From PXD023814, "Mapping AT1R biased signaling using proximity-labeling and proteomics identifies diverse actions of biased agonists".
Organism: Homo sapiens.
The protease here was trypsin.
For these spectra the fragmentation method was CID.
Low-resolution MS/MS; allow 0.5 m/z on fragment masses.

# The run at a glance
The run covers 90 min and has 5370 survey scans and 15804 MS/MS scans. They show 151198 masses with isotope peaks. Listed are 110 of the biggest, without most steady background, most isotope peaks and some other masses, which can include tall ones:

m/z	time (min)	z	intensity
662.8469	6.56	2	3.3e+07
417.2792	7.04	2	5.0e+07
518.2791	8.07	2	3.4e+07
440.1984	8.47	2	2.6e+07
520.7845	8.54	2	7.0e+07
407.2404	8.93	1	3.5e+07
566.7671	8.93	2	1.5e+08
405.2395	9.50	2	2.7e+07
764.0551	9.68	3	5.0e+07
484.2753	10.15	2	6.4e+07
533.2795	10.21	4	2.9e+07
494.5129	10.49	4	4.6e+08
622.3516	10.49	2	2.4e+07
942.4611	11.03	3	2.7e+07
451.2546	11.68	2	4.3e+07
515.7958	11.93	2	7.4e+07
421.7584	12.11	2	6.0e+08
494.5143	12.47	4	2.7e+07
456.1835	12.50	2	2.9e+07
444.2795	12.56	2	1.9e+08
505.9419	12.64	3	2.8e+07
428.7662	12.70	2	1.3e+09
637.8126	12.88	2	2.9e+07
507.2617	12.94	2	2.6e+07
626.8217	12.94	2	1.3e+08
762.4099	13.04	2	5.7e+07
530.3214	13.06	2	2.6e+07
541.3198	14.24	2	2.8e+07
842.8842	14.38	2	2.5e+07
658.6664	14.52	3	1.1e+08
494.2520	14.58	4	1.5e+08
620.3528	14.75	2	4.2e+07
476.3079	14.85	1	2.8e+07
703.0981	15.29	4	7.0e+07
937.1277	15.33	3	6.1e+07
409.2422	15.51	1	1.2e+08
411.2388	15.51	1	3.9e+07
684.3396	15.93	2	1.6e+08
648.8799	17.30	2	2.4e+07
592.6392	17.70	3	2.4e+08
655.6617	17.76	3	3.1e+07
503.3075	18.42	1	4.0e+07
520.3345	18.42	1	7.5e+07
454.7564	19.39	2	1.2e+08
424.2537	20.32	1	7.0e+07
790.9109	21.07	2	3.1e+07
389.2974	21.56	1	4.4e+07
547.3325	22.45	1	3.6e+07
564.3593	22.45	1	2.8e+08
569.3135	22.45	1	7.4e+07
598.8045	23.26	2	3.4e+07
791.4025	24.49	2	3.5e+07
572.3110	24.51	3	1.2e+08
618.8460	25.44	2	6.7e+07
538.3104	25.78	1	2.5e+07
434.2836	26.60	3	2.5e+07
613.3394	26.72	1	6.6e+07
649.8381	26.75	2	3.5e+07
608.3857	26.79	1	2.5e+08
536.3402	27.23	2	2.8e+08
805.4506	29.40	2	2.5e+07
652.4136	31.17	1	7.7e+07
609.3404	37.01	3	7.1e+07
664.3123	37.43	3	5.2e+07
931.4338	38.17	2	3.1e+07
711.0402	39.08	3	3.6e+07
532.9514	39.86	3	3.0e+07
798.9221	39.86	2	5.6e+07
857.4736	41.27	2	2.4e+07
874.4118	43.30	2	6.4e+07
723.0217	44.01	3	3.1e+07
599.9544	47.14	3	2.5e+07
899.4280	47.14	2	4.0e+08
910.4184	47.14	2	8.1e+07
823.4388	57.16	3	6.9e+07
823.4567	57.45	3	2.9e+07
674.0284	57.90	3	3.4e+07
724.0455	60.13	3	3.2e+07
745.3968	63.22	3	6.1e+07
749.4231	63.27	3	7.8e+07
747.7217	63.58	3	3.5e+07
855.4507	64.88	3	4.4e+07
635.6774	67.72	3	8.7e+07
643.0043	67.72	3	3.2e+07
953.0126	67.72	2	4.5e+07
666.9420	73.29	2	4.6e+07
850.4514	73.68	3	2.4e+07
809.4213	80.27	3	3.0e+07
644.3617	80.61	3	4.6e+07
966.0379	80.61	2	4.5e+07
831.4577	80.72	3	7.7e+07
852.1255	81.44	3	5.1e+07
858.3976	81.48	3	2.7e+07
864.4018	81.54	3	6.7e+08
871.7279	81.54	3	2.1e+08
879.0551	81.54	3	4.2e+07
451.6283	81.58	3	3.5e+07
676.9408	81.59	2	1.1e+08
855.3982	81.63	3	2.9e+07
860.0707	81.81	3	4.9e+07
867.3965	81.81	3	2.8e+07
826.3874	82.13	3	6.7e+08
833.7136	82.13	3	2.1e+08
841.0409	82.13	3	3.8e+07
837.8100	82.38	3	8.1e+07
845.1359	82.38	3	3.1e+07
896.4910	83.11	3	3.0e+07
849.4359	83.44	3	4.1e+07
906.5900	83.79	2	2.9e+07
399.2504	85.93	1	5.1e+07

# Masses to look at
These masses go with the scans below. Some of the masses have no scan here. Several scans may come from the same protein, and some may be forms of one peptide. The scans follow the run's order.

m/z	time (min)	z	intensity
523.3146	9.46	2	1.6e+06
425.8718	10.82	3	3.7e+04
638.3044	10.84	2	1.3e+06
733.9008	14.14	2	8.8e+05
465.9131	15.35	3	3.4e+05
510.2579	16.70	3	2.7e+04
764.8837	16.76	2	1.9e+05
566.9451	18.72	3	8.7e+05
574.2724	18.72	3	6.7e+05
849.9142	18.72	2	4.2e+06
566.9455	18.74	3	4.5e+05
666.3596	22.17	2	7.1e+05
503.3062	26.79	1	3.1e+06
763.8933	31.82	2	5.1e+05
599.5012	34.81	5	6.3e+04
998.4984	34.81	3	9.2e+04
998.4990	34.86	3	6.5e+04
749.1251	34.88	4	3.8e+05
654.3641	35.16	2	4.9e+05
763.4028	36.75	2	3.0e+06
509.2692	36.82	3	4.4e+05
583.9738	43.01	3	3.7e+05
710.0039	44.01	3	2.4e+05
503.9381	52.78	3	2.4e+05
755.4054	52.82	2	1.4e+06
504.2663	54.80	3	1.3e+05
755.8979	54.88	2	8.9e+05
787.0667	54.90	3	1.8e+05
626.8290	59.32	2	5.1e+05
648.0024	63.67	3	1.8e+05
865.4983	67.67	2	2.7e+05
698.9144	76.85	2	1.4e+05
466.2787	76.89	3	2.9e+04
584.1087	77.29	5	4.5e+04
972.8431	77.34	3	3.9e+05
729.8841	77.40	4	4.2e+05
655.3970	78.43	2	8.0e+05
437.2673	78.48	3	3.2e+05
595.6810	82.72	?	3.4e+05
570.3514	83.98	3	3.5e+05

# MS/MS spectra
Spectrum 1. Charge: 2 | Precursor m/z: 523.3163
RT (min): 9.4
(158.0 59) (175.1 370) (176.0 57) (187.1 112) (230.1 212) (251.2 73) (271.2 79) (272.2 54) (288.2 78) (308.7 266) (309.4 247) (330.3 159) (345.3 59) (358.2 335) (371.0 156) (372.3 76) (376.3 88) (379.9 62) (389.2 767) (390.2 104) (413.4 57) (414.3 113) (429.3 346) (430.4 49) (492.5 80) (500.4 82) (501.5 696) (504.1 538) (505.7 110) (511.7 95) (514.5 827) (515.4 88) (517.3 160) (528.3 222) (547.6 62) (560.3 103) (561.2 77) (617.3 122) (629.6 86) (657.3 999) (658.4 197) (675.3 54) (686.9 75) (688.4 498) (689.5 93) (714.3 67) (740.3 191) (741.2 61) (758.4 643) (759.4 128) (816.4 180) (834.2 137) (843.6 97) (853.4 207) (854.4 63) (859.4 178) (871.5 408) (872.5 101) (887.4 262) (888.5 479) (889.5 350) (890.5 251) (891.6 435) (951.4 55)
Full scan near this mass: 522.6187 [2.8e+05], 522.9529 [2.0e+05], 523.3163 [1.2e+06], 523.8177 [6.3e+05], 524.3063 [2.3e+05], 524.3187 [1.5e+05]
Fragment ions: 158.0 y1-NH3+, 175.1 y1+, 271.2 y2-NH3+, 288.2 y2+, 309.4 y5++, 330.3 a1+, 358.2 b1+, 372.3 y3-NH3+, 389.2 y3+, 390.2 y3+ M+1, 429.3 b2+, 430.4 b2+ M+1, 500.4 a3+, 514.5 prec-H2O++, 528.3 b3+, 617.3 y5+, 657.3 b4+, 658.4 b4+ M+1, 688.4 y6+, 689.5 y6+ M+1, 740.3 b5-H2O+, 741.2 b5-H2O+ M+1, 758.4 b5+, 759.4 b5+ M+1, 853.4 b6-H2O+, 871.5 b6+, 872.5 b6+ M+1
Rank 1: [+229.1629]-QAVETLR
Assignment confidence: near certain

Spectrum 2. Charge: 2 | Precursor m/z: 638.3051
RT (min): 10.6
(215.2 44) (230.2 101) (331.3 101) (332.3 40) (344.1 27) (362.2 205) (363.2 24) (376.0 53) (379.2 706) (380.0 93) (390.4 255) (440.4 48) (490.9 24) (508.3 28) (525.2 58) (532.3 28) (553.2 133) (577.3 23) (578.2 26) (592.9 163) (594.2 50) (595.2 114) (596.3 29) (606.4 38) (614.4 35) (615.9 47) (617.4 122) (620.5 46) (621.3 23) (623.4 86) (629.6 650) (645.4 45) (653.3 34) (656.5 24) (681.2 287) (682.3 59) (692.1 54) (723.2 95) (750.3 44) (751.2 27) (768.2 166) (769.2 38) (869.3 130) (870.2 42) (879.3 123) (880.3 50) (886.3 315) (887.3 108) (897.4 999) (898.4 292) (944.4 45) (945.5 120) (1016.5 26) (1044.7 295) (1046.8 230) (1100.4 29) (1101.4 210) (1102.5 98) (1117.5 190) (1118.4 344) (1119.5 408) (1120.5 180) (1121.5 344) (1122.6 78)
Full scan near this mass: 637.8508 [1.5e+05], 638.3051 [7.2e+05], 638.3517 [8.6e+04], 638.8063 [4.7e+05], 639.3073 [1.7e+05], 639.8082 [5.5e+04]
Fragment ions: 362.2 a1+ or y3-NH3+, 379.2 y3+, 380.0 y3+ M+1, 508.3 y4+, 525.2 a2+, 553.2 b2+, 577.3 y5-H2O+, 578.2 y5-NH3+, 595.2 y5+, 596.3 y5+ M+1, 629.6 prec-H2O++, 653.3 a3+, 681.2 b3+, 682.3 b3+ M+1, 723.2 y6+, 750.3 b4-H2O+, 768.2 b4+, 769.2 b4+ M+1, 869.3 y7-NH3+ or a5+, 879.3 b5-H2O+, 886.3 y7+, 887.3 y7+ M+1, 897.4 b5+, 898.4 b5+ M+1, 1016.5 a6+, 1101.4 b7+, 1102.5 b7+ M+1
Rank 1: [+229.1629]-C[+57.0215]YQSEFGR
Assignment confidence: near certain

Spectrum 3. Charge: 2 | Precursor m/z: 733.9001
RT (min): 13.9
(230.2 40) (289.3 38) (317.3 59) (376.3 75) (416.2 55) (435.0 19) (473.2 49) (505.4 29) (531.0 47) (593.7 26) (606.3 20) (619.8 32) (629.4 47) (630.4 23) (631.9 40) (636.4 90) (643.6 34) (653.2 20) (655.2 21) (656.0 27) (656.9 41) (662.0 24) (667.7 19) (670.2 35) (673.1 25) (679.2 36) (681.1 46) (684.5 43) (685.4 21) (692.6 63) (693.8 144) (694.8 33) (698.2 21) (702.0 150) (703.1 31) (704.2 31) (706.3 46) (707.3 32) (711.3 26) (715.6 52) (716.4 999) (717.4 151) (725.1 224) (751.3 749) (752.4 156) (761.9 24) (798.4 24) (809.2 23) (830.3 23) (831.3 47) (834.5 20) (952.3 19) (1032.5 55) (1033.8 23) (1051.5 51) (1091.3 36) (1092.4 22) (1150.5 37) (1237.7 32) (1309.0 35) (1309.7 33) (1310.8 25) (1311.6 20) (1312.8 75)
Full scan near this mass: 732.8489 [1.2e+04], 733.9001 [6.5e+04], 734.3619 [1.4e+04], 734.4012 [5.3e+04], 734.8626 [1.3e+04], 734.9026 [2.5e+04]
Fragment ions: 289.3 a1+, 317.3 b1+, 376.3 y1+, 473.2 b3+, 505.4 y2+, 636.4 b4+, 716.4 y4+, 717.4 y4+ M+1, 725.1 prec-H2O++, 751.3 b5+, 752.4 b5+ M+1, 830.3 b6-H2O+, 1051.5 y7+, 1091.3 b8+, 1092.4 b8+ M+1, 1150.5 y8+
Rank 1: [+229.1629]-SVGYDPNEK[+229.1629]
Assignment confidence: near certain

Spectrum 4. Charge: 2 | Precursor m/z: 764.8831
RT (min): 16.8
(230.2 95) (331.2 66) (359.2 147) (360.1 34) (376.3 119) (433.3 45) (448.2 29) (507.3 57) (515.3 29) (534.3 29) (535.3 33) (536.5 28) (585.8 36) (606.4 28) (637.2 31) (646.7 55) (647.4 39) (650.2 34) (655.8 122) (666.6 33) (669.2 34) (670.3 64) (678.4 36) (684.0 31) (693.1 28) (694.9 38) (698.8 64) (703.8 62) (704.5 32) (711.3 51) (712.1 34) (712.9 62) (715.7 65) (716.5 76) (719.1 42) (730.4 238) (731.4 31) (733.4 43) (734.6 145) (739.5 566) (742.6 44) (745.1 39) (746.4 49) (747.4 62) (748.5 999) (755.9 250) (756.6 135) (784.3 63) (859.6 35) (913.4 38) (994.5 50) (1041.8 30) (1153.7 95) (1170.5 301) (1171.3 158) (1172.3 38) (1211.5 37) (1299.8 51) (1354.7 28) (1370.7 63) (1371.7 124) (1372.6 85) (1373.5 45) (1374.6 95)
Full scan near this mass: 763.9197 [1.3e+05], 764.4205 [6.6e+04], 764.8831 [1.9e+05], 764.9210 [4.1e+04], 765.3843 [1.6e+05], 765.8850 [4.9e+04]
Fragment ions: 331.2 a1+, 359.2 b1+, 360.1 b1+ M+1, 376.3 y1+, 507.3 y2+, 585.8 y7++, 670.3 y3+, 755.9 prec-H2O++, 784.3 y4+, 913.4 y5+, 994.5 a6+, 1170.5 y7+, 1171.3 y7+ M+1
Rank 1: [+229.1629]-EPC[+57.0215]ENYMK[+229.1629]
Assignment confidence: near certain

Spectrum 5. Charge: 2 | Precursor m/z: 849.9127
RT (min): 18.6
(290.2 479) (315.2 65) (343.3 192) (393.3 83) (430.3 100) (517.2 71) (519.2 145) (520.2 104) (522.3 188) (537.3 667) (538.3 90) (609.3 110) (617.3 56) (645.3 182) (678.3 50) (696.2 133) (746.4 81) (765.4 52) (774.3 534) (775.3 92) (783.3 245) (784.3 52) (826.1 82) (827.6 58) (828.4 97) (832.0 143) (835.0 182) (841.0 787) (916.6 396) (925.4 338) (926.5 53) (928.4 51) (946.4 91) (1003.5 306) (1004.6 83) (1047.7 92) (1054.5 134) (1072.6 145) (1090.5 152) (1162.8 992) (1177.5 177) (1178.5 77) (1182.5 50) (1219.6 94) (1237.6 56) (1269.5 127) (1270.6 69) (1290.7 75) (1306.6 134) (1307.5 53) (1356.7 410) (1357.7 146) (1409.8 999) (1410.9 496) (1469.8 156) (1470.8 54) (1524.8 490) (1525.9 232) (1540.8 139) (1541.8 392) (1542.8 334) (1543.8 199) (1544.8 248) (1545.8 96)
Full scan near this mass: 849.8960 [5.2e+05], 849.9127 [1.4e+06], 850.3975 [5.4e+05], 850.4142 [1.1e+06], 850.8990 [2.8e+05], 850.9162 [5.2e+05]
Fragment ions: 290.2 y2+, 315.2 a1+, 343.3 b1+, 430.3 b2+, 517.2 b3+, 609.3 y5+, 617.3 a4+, 645.3 b4+, 678.3 y6-H2O+, 696.2 y6+, 746.4 a5+, 765.4 y7-H2O+, 774.3 b5+, 775.3 b5+ M+1, 783.3 y7+, 784.3 y7+ M+1, 827.6 b6-H2O+, 828.4 b6-NH3+, 841.0 prec-H2O++, 916.6 b7+, 925.4 y9+, 926.5 y9+ M+1, 1003.5 b8+, 1004.6 b8+ M+1, 1054.5 y10+, 1072.6 b9-H2O+, 1090.5 b9+, 1182.5 y11+, 1219.6 b10-H2O+, 1237.6 b10+, 1269.5 y12+, 1270.6 y12+ M+1, 1356.7 y13+, 1357.7 y13+ M+1, 1409.8 b12+, 1410.9 b12+ M+1, 1524.8 b13+, 1525.9 b13+ M+1
Rank 1: [+229.1629]-LSSQEAASSFGDDR
Assignment confidence: near certain

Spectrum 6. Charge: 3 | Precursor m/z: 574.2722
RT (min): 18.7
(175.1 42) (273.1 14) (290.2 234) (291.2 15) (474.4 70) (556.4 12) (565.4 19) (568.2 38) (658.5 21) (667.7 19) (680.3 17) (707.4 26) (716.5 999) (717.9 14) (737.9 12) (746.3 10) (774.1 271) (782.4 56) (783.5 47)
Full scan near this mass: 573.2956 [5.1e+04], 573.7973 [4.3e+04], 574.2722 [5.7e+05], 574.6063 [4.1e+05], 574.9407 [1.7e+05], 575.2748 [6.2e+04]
Fragment ions: 175.1 y1+, 290.2 y2+, 474.4 y9++, 568.2 prec-H2O+++, 707.4 b12-H2O++, 716.5 b12++, 774.1 b13++ or b5+
Rank 1: [+229.1629]-LSSQEAASSFGDDR plus a sodium ion in place of a proton (+21.982 Da), site not determined
Assignment confidence: toss-up

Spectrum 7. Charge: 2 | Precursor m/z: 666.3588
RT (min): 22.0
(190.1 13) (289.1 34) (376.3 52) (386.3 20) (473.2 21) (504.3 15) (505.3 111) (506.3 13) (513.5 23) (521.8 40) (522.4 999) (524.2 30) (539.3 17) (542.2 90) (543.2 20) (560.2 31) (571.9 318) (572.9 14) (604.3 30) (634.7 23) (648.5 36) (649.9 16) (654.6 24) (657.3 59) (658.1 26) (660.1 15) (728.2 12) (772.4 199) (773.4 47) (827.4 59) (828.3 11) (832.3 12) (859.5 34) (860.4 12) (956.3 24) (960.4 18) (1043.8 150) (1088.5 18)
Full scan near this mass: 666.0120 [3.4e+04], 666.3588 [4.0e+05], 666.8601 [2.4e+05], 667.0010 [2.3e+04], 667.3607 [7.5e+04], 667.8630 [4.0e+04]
Fragment ions: 190.1 b1+, 289.1 b2+, 376.3 y1+, 386.3 b3+, 473.2 b4+, 505.3 y2+, 506.3 y2+ M+1, 522.4 y8++, 542.2 b5-H2O+, 560.2 b5+, 571.9 y9++, 604.3 y3+, 657.3 b6+, 658.1 b6+ M+1, 772.4 y5+, 773.4 y5+ M+1, 827.4 b8+, 828.3 b8+ M+1, 859.5 y6+, 860.4 y6+ M+1, 956.3 b9+, 1043.8 y8+
Rank 1: [+42.0106]-M[+15.9949]VPSSPAVEK[+229.1629]
Assignment confidence: near certain

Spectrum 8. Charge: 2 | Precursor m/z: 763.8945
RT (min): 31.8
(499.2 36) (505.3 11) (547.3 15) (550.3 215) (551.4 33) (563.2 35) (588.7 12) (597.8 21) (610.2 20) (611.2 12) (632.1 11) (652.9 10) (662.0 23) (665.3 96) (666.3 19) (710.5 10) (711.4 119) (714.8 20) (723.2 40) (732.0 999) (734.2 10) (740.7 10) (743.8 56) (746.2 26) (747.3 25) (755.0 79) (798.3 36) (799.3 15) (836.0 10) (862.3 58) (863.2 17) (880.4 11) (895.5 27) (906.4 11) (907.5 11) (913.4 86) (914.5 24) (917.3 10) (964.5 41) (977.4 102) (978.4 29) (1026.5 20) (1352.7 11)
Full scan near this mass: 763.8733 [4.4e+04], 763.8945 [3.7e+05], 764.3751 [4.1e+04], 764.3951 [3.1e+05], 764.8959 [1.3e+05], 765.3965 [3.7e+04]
Fragment ions: 550.3 y4+, 551.4 y4+ M+1, 563.2 b3+, 665.3 y5+, 666.3 y5+ M+1, 747.3 b5+, 755.0 prec-H2O++, 862.3 b6+, 863.2 b6+ M+1, 964.5 y8+, 977.4 b7+, 978.4 b7+ M+1
Rank 1: [+229.1629]-M[+15.9949]ADALDN[+0.9840]YVIR
Assignment confidence: near certain

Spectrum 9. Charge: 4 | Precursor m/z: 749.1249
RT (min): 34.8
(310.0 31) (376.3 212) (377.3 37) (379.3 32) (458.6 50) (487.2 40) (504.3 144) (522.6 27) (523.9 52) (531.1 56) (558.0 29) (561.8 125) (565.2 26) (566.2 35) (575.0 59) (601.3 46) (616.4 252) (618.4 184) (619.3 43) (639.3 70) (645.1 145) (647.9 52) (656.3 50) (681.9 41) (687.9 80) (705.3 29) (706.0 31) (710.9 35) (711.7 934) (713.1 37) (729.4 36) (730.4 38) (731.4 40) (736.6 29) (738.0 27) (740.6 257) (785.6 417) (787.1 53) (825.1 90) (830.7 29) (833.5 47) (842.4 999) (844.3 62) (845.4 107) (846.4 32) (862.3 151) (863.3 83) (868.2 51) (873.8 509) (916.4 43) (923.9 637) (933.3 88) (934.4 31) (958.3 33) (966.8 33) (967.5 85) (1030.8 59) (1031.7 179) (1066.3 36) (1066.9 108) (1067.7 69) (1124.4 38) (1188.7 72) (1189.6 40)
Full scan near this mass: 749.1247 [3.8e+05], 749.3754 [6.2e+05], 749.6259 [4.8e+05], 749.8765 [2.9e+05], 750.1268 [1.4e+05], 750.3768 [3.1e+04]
Fragment ions: 376.3 y1+, 377.3 y1+ M+1, 504.3 y2+, 618.4 y3+, 619.3 y3+ M+1, 711.7 b12++, 729.4 y4-H2O+, 730.4 y4-NH3+, 785.6 b13++, 842.4 b14++, 845.4 y5-NH3+, 846.4 y5-NH3+ M+1, 862.3 y5+, 863.3 y5+ M+1, 916.4 y6-NH3+, 923.9 b15++, 933.3 y6+, 934.4 y6+ M+1, 1066.9 b18++, 1188.7 b20++
Rank 1: [+229.1629]-TGPIQDHTGDGNFIYSQADENQK[+229.1629]
Assignment confidence: near certain

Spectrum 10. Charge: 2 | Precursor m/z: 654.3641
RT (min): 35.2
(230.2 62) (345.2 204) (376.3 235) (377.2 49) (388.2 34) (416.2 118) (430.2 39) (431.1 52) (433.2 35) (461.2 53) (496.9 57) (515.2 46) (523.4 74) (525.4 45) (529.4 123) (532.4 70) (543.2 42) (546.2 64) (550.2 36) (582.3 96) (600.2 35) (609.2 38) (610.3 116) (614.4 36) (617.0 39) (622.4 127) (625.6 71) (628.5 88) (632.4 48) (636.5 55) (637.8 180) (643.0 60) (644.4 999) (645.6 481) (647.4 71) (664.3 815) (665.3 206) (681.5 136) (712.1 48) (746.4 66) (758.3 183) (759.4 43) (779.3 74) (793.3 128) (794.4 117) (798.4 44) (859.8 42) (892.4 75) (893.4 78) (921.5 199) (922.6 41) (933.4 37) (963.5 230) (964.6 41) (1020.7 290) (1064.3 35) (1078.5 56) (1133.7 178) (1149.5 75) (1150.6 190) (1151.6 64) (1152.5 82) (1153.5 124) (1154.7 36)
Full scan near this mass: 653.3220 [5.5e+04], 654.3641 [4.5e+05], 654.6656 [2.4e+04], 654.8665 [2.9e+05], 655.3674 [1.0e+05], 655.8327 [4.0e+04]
Fragment ions: 345.2 b1+, 388.2 a2+, 416.2 b2+, 529.4 b3+, 644.4 b4+, 645.6 prec-H2O++, 647.4 y5-NH3+, 664.3 y5+, 665.3 y5+ M+1, 758.3 b5+, 759.4 b5+ M+1, 779.3 y6+, 892.4 y7+, 921.5 b6+, 922.6 b6+ M+1, 963.5 y8+, 964.6 y8+ M+1, 1133.7 b8+
Rank 1: [+229.1629]-DALDNYVIR
Assignment confidence: near certain

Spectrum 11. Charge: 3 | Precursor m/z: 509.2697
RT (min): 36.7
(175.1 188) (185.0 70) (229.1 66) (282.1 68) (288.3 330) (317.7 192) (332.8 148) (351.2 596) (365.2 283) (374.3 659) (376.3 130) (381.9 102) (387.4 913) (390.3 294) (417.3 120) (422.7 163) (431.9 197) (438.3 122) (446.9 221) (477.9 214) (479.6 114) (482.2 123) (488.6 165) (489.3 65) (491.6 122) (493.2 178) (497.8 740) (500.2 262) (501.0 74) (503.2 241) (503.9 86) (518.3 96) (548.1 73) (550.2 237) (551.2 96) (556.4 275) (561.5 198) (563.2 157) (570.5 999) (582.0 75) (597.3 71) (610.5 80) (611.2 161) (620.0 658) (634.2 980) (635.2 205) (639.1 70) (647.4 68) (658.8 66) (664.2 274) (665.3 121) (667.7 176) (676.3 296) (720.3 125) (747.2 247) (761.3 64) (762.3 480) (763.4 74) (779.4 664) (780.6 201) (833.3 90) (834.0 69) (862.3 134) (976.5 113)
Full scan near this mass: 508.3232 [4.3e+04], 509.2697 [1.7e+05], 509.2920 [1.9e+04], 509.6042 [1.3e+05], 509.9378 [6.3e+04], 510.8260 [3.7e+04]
Against scan 8, the neutral mass is about 0.99 Da lighter. Recurring here: scan 8's b3+, b5+, b6+ and y4+.
Fragment ions: 175.1 y1+, 282.1 b3++, 288.3 y2+, 332.8 y5++, 365.2 b5-H2O++, 374.3 b5++, 387.4 y3+, 390.3 y6++, 422.7 b6-H2O++, 431.9 b6++, 446.9 y7++, 482.2 y8++, 488.6 b7++, 503.2 prec-H2O+++, 550.2 y4+, 551.2 y4+ M+1, 563.2 b3+, 570.5 b8++, 620.0 b9++, 634.2 b4+, 635.2 b4+ M+1, 647.4 y5-NH3+, 664.2 y5+, 665.3 y5+ M+1, 676.3 b10++, 747.2 b5+, 761.3 y6-H2O+, 779.4 y6+, 780.6 y6+ M+1, 862.3 b6+, 976.5 b7+
Rank 1: [+229.1629]-M[+15.9949]ADALDNYVIR
Assignment confidence: near certain

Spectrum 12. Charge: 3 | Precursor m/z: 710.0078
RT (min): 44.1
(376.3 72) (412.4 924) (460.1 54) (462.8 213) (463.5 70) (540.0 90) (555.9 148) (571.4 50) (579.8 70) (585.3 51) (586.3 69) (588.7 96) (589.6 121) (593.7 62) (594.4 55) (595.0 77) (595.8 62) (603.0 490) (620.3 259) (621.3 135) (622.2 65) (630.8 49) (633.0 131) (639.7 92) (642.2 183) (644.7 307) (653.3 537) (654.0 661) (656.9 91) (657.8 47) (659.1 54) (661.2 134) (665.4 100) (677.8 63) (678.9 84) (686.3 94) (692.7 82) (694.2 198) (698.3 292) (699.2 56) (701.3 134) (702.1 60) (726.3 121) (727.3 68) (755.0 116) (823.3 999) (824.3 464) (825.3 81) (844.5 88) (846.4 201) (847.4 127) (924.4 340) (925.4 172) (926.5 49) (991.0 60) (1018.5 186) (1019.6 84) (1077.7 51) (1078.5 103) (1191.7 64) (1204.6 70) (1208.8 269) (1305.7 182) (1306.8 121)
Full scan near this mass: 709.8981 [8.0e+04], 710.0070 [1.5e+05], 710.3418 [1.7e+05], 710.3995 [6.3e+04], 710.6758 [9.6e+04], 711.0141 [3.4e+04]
Fragment ions: 412.4 y7++, 462.8 y8++, 555.9 y9++, 593.7 b8-H2O++, 603.0 b8++, 620.3 b3+, 621.3 b3+ M+1, 642.2 y11++, 653.3 b9++, 726.3 y6+, 727.3 y6+ M+1, 755.0 y13++, 823.3 y7+, 824.3 y7+ M+1, 846.4 b5+, 847.4 b5+ M+1, 924.4 y8+, 925.4 y8+ M+1, 1018.5 b7+, 1019.6 b7+ M+1, 1204.6 b8+, 1305.7 b9+, 1306.8 b9+ M+1
Rank 1: [+229.1629]-LNYPEN[+0.9840]GWTPGEDSYR
Assignment confidence: likely

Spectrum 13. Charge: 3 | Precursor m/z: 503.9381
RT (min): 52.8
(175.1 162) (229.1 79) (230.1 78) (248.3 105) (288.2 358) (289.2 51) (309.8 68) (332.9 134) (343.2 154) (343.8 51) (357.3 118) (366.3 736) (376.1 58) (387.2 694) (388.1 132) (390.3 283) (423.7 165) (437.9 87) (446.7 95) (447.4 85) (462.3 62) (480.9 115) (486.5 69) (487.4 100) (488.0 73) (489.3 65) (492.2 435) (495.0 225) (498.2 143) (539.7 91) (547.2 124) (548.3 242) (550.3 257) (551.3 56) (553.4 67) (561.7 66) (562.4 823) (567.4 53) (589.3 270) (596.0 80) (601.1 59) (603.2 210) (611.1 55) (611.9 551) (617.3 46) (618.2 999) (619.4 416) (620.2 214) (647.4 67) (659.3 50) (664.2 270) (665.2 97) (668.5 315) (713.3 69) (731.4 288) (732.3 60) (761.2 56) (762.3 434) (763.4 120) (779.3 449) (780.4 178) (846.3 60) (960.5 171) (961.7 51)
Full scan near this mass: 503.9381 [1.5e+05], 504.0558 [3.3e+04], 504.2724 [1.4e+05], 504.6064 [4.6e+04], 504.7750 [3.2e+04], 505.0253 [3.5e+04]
Against scan 11, this peptide measures about 15.99 Da lighter. The peaks in common include scan 11's y2+, y3+, y4+, y5+, y5++, y6+, y6++ and y7++. Shifted by that mass, divided by the ion's charge: that scan's b3+ to 547.2, b4+ to 618.2, b5+ to 731.4, b5++ to 366.3, b6+ to 846.3.
Fragment ions: 175.1 y1+, 288.2 y2+, 332.9 y5++, 357.3 b5-H2O++, 366.3 b5++, 387.2 y3+, 388.1 y3+ M+1, 390.3 y6++, 423.7 b6++, 437.9 y7-H2O++, 446.7 y7++, 480.9 b7++, 498.2 prec-H2O+++, 539.7 y9++, 547.2 b3+, 550.3 y4+, 551.3 y4+ M+1, 562.4 b8++, 611.9 b9++, 618.2 b4+, 619.4 b4+ M+1, 659.3 b10-H2O++, 664.2 y5+, 665.2 y5+ M+1, 668.5 b10++, 713.3 b5-H2O+, 731.4 b5+, 732.3 b5+ M+1, 779.3 y6+, 780.4 y6+ M+1, 846.3 b6+, 960.5 b7+
Rank 1: [+229.1629]-MADALDNYVIR
Assignment confidence: near certain

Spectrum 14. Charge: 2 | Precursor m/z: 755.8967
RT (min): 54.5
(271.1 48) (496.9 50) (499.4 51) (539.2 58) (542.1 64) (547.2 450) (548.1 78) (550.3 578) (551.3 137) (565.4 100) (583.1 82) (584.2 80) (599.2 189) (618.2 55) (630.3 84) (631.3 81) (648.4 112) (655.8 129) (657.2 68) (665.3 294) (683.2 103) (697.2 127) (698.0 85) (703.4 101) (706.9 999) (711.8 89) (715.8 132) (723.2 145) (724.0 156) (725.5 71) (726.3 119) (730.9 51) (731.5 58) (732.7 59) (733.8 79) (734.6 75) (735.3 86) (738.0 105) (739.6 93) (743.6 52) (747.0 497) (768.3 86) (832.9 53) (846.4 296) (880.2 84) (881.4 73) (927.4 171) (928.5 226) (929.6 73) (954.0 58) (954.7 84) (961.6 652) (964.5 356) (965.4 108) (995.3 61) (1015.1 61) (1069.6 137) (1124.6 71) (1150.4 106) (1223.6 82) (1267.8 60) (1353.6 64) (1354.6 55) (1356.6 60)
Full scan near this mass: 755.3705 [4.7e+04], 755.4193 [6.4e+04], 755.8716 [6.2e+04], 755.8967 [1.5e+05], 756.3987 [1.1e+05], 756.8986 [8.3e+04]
Against scan 13, the neutral mass is about 0.99 Da heavier. Recurring here: scan 13's b3+, b4+, b5+, b6+ and y4+.
Fragment ions: 271.1 y2-NH3+, 547.2 b3+, 548.1 b3+ M+1, 550.3 y4+, 551.3 y4+ M+1, 618.2 b4+, 665.3 y5+, 731.5 b5+, 747.0 prec-H2O++, 846.4 b6+, 964.5 y8+, 965.4 y8+ M+1, 1124.6 b8+, 1150.4 y10+, 1223.6 b9+
Rank 1: [+229.1629]-MADALDN[+0.9840]YVIR
Assignment confidence: near certain

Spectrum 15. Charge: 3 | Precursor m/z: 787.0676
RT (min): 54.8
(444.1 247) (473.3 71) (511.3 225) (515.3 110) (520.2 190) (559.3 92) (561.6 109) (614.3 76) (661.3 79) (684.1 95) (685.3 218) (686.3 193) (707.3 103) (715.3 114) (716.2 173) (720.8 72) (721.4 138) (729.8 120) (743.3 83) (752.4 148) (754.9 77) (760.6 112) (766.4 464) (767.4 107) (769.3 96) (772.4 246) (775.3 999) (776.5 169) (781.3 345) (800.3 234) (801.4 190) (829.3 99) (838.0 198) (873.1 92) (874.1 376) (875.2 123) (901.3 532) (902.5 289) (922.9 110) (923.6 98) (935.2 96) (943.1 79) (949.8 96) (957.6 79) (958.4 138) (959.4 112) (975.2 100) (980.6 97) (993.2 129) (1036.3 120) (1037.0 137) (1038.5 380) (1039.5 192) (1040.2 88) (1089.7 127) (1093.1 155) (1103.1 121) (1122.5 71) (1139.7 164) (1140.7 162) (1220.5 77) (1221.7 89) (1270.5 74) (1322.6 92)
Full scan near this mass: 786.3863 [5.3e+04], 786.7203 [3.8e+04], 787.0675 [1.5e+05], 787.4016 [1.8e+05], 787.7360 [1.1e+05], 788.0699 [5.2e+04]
Fragment ions: 444.1 b2+, 515.3 y4+, 520.2 y9++, 559.3 b3+, 614.3 y5+, 661.3 b10++, 685.3 y6+, 720.8 b11-H2O++, 729.8 b11++, 743.3 y13++, 775.3 b5+, 776.5 b5+ M+1, 781.3 prec-H2O+++, 800.3 y7+, 838.0 b13++, 901.3 y8+, 902.5 y8+ M+1, 922.9 b15++, 958.4 y17++ or b7-NH3+, 975.2 b7+, 1036.3 b17++, 1038.5 y9+, 1039.5 y9+ M+1, 1093.1 b18++, 1122.5 y10-NH3+, 1139.7 y10+, 1220.5 b9+, 1270.5 y11+
Rank 1: [+229.1629]-VN[+0.9840]DTDVTNMTHTDAVNLLR
Assignment confidence: near certain

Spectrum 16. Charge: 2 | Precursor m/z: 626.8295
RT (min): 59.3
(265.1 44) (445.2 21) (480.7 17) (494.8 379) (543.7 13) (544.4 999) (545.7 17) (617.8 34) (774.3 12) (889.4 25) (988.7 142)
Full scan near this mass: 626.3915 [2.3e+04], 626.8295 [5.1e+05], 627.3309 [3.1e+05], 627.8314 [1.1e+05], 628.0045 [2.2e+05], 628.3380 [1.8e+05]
Fragment ions: 265.1 y2+, 617.8 prec-H2O++, 774.3 b5+, 889.4 b6+, 988.7 b7+
Rank 1: [+229.1629]-C[+57.0215]LAAEDVVF
Assignment confidence: very likely

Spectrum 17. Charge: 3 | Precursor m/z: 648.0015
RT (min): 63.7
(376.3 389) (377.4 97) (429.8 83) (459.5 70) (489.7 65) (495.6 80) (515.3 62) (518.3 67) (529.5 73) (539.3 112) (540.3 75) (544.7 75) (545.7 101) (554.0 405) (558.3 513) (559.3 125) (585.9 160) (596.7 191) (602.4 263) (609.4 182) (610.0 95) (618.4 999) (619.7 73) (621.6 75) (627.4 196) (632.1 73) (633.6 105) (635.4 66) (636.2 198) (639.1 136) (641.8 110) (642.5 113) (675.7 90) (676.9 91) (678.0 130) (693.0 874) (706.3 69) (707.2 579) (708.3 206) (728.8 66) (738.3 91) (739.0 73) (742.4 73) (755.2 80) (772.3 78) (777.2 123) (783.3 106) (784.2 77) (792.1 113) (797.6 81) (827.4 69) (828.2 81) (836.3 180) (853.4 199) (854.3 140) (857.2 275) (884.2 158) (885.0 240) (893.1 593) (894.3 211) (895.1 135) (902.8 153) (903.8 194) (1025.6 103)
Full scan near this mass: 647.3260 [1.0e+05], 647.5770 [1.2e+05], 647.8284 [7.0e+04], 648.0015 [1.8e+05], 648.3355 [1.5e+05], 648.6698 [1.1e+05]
Fragment ions: 489.7 y9++, 518.3 b8++, 544.7 y10-H2O++, 554.0 y10++, 558.3 y5+, 559.3 y5+ M+1, 618.4 y11++, 675.7 y12++, 693.0 b11++, 707.2 b5+, 708.3 b5+ M+1, 742.4 b12++, 792.1 b13++, 827.4 b14++, 828.2 y15++, 836.3 b6+
Rank 1: [+229.1629]-GFGTDEQAIVDVVANR with a sodium ion in place of a proton (+21.982 Da) (unlocalised)
Assignment confidence: very likely

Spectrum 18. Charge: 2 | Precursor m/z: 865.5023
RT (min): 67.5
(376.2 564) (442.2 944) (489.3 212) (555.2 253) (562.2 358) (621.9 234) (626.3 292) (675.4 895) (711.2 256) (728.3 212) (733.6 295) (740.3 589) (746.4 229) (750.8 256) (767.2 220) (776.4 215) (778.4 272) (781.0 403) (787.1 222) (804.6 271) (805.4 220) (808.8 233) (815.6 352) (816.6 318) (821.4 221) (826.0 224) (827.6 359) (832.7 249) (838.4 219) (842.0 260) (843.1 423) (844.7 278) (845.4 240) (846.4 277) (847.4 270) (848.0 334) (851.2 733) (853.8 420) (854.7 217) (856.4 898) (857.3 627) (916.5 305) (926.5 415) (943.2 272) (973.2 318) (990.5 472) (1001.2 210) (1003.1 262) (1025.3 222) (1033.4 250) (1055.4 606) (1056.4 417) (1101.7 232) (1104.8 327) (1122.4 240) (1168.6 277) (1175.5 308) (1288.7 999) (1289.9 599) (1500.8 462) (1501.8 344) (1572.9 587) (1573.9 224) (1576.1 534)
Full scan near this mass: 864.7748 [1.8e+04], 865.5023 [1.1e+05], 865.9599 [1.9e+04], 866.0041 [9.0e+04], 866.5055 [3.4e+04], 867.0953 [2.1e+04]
Fragment ions: 376.2 y1+, 442.2 b2+, 555.2 b3+, 562.2 y3+, 626.3 b4+, 675.4 y4+, 740.3 b5+, 856.4 prec-H2O++, 926.5 b6+, 990.5 y6+, 1055.4 b7+, 1056.4 b7+ M+1, 1168.6 b8+, 1175.5 y8+, 1288.7 y9+
Rank 1: [+229.1629]-PDIANWELSVK[+229.1629]
Assignment confidence: near certain

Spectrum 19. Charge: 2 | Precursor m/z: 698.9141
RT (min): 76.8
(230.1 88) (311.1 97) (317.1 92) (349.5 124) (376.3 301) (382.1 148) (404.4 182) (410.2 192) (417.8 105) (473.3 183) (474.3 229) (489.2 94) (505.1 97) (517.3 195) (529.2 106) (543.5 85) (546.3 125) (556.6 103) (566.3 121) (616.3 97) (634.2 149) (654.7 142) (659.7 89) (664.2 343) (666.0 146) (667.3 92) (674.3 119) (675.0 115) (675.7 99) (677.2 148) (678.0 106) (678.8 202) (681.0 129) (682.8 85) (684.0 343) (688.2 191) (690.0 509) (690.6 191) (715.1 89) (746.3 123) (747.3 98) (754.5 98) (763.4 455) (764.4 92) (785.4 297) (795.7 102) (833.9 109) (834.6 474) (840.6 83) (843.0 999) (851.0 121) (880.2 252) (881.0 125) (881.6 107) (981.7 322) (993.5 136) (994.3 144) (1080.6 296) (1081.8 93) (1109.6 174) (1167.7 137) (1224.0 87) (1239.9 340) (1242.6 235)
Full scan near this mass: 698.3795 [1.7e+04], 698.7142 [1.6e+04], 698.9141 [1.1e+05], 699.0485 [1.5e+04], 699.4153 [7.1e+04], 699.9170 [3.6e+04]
Fragment ions: 317.1 b1+, 376.3 a2+, 404.4 b2+, 489.2 a3+, 517.3 b3+, 546.3 y4-NH3+, 634.2 y5+, 664.2 b4+, 690.0 prec-H2O++, 763.4 b5+, 764.4 b5+ M+1, 834.6 b6+, 981.7 b7+, 993.5 y8+, 1080.6 y9+, 1081.8 y9+ M+1, 1109.6 b8+
Rank 1: [+229.1629]-SSLFVAFQLR
Assignment confidence: near certain

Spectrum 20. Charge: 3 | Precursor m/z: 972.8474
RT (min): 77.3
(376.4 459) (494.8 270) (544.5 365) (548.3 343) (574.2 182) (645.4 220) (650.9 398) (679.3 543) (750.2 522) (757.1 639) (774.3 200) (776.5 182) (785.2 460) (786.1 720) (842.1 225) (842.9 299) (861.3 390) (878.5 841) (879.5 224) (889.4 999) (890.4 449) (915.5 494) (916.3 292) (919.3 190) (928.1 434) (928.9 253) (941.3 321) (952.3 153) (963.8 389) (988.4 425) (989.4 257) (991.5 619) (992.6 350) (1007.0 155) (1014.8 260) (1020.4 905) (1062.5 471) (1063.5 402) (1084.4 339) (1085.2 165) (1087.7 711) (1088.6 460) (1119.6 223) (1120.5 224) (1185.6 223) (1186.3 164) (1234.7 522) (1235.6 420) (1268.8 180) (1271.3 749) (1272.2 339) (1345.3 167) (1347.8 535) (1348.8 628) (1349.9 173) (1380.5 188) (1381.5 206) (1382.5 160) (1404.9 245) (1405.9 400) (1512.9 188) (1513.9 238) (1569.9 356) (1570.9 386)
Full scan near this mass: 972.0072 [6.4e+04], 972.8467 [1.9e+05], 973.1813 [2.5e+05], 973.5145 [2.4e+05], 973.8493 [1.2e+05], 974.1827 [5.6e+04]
Compared with scan 16, this peptide measures about 1663.88 Da heavier. The peaks in common include scan 16's b5+, b6+ and b7+.
Fragment ions: 376.4 y1+, 494.8 b7++, 548.3 y3+, 574.2 b3+, 645.4 b4+, 650.9 y10++, 679.3 y4+, 750.2 y5+, 757.1 y12++, 774.3 b5+, 785.2 y13++, 842.1 y14++, 878.5 y6+, 879.5 y6+ M+1, 889.4 b6+, 890.4 b6+ M+1, 915.5 y15++, 928.1 b15++, 963.8 b16++, 988.4 b7+, 989.4 b7+ M+1, 991.5 y7+, 992.6 y7+ M+1, 1014.8 y17++, 1020.4 b17++, 1062.5 y8+, 1063.5 y8+ M+1, 1084.4 b18++, 1087.7 b8+, 1088.6 b8+ M+1, 1119.6 b19++, 1185.6 b20++, 1234.7 b9+, 1235.6 b9+ M+1, 1271.3 b22++, 1347.8 b10+, 1404.9 b11+, 1512.9 y12+, 1569.9 y13+, 1570.9 y13+ M+1
Rank 1: [+229.1629]-C[+57.0215]LAAEDVVFIGPDTHAIQAMGDK[+229.1629]
Assignment confidence: near certain

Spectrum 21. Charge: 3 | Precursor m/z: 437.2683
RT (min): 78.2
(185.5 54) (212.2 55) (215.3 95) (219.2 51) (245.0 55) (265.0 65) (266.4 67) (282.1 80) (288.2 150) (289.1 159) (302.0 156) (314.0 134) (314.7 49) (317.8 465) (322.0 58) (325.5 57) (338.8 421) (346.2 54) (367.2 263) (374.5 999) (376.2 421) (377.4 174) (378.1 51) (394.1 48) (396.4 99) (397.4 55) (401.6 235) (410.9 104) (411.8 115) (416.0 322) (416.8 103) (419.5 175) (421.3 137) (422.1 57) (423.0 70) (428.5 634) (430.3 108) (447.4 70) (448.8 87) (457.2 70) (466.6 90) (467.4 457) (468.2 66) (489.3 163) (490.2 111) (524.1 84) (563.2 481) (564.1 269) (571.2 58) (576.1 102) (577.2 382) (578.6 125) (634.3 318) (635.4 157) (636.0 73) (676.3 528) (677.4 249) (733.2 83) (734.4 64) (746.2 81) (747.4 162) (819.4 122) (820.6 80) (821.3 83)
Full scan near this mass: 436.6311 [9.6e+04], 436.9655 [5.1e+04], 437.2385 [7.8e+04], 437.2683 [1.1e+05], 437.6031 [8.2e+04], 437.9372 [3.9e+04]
Against scan 19, this peptide measures about 87.03 Da lighter. Shared peaks include that scan's y5+. Moved by the same mass: scan 19's b3+ to 430.3 (b2+ here), b4+ to 577.2 (b3+ here), b5+ to 676.3 (b4+ here), b6+ to 747.4 (b5+ here).
Fragment ions: 282.1 y4++, 288.2 y2+, 289.1 a1+ or b3++, 317.8 y5++, 338.8 b4++, 367.2 y6++, 374.5 b5++, 416.0 y3+, 430.3 b2+, 563.2 y4+, 577.2 b3+, 634.3 y5+, 635.4 y5+ M+1, 676.3 b4+, 677.4 b4+ M+1, 747.4 b5+
Rank 1: [+229.1629]-SLFVAFQLR
Assignment confidence: near certain

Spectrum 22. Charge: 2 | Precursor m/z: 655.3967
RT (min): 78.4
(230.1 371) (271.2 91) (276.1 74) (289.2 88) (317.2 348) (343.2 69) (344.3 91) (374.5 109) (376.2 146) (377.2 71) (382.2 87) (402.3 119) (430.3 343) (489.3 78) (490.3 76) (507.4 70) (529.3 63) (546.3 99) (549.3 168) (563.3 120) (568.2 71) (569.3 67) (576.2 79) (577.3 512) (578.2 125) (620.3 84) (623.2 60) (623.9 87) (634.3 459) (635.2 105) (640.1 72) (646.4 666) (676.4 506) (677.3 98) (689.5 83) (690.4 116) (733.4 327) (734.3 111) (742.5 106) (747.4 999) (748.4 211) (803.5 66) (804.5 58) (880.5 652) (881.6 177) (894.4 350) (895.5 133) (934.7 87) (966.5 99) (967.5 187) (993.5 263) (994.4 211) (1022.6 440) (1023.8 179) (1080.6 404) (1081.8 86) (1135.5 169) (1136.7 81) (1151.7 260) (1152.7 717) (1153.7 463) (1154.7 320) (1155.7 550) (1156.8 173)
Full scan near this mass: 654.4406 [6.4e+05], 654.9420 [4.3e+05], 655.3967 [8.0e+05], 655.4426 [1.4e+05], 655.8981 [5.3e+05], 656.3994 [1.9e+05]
The same neutral mass as scan 21, in a different charge state and at about the same time. The peaks in common include that scan's b2+, b3+, b4+, b5+, y4+ and y5+.
Fragment ions: 271.2 y2-NH3+, 289.2 a1+, 317.2 b1+, 402.3 a2+, 430.3 b2+, 549.3 a3+, 563.3 y4+, 577.3 b3+, 578.2 b3+ M+1, 634.3 y5+, 635.2 y5+ M+1, 646.4 prec-H2O++, 676.4 b4+, 677.3 b4+ M+1, 733.4 y6+, 734.3 y6+ M+1, 747.4 b5+, 748.4 b5+ M+1, 880.5 y7+, 881.6 y7+ M+1, 894.4 b6+, 895.5 b6+ M+1, 993.5 y8+, 994.4 y8+ M+1, 1022.6 b7+, 1135.5 b8+, 1136.7 b8+ M+1
Rank 1: [+229.1629]-SLFVAFQLR
Assignment confidence: near certain

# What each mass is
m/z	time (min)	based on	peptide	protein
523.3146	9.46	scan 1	[+229.1629]-QAVETLR	PTPN13
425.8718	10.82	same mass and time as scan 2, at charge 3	[+229.1629]-C[+57.0215]YQSEFGR	ANXA7
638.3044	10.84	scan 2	[+229.1629]-C[+57.0215]YQSEFGR	ANXA7
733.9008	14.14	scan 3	[+229.1629]-SVGYDPNEK[+229.1629]	PCCA
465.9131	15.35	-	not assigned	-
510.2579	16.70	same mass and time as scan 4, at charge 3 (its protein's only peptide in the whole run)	[+229.1629]-EPC[+57.0215]ENYMK[+229.1629]	CELSR1 (or a close relative) (rests on one peptide)
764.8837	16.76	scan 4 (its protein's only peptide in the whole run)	[+229.1629]-EPC[+57.0215]ENYMK[+229.1629]	CELSR1 (or a close relative) (rests on one peptide)
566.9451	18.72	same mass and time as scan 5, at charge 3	[+229.1629]-LSSQEAASSFGDDR	PCCA
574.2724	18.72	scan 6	[+229.1629]-LSSQEAASSFGDDR with a sodium ion in place of a proton (+21.982 Da); the site is not settled (only a guess)	PCCA, if the peptide is right
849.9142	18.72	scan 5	[+229.1629]-LSSQEAASSFGDDR	PCCA
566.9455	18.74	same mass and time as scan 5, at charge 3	[+229.1629]-LSSQEAASSFGDDR	PCCA
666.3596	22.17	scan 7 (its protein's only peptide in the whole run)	[+42.0106]-M[+15.9949]VPSSPAVEK[+229.1629]	SLC19A1 (rests on one peptide)
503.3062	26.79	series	probably a PEG-type polymer or detergent, one of a series with steps of C2H4O	-
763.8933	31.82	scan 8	[+229.1629]-M[+15.9949]ADALDN[+0.9840]YVIR	PCCA
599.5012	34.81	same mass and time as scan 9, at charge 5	[+229.1629]-TGPIQDHTGDGNFIYSQADENQK[+229.1629]	NRP1
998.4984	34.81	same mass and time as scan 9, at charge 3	[+229.1629]-TGPIQDHTGDGNFIYSQADENQK[+229.1629]	NRP1
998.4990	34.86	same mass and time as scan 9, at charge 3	[+229.1629]-TGPIQDHTGDGNFIYSQADENQK[+229.1629]	NRP1
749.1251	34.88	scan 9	[+229.1629]-TGPIQDHTGDGNFIYSQADENQK[+229.1629]	NRP1
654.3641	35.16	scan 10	[+229.1629]-DALDNYVIR	PCCA
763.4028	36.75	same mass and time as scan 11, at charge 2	[+229.1629]-M[+15.9949]ADALDNYVIR	PCCA
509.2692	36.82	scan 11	[+229.1629]-M[+15.9949]ADALDNYVIR	PCCA
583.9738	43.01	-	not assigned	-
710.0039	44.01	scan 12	[+229.1629]-LNYPEN[+0.9840]GWTPGEDSYR (uncertain)	NRP1, if the peptide is right
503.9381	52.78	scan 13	[+229.1629]-MADALDNYVIR	PCCA
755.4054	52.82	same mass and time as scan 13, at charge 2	[+229.1629]-MADALDNYVIR	PCCA
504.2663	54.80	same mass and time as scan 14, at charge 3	[+229.1629]-MADALDN[+0.9840]YVIR	PCCA
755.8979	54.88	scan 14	[+229.1629]-MADALDN[+0.9840]YVIR	PCCA
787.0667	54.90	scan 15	[+229.1629]-VN[+0.9840]DTDVTNMTHTDAVNLLR	PTPN13
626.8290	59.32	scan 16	[+229.1629]-C[+57.0215]LAAEDVVF	PCCA
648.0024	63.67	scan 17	[+229.1629]-GFGTDEQAIVDVVANR with a sodium ion in place of a proton (+21.982 Da) (unlocalised)	ANXA7
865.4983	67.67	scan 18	[+229.1629]-PDIANWELSVK[+229.1629]	PCCA
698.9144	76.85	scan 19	[+229.1629]-SSLFVAFQLR	PCCA
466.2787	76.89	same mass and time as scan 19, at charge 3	[+229.1629]-SSLFVAFQLR	PCCA
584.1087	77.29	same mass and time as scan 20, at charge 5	[+229.1629]-C[+57.0215]LAAEDVVFIGPDTHAIQAMGDK[+229.1629]	PCCA
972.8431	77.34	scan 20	[+229.1629]-C[+57.0215]LAAEDVVFIGPDTHAIQAMGDK[+229.1629]	PCCA
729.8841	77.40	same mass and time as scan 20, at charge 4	[+229.1629]-C[+57.0215]LAAEDVVFIGPDTHAIQAMGDK[+229.1629]	PCCA
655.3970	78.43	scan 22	[+229.1629]-SLFVAFQLR	PCCA
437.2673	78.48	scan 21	[+229.1629]-SLFVAFQLR	PCCA
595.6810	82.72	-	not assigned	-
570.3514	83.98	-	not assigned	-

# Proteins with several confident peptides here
- Scans 1 and 15: 2 peptides of Tyrosine-protein phosphatase non-receptor type 13 (PTPN13, Q12923). These scans cover residues 1433-1439 and 1837-1855 of its 2485 residues.
- Scans 2 and 17: 2 peptides of Annexin A7 (ANXA7, P20073). These scans cover residues 200-215 and 298-305 of its 488 residues.
- Scans 3, 5, 8, 10, 11, 13, 14, 16, 18, 19, 20, 21 and 22: 9 peptides of Propionyl-CoA carboxylase alpha chain, mitochondrial (PCCA, P05165). These scans cover residues 53-61, 155-177, 244-257, 466-476, 530-539 and 554-564 of its 728 residues. Scan 6 may belong here too.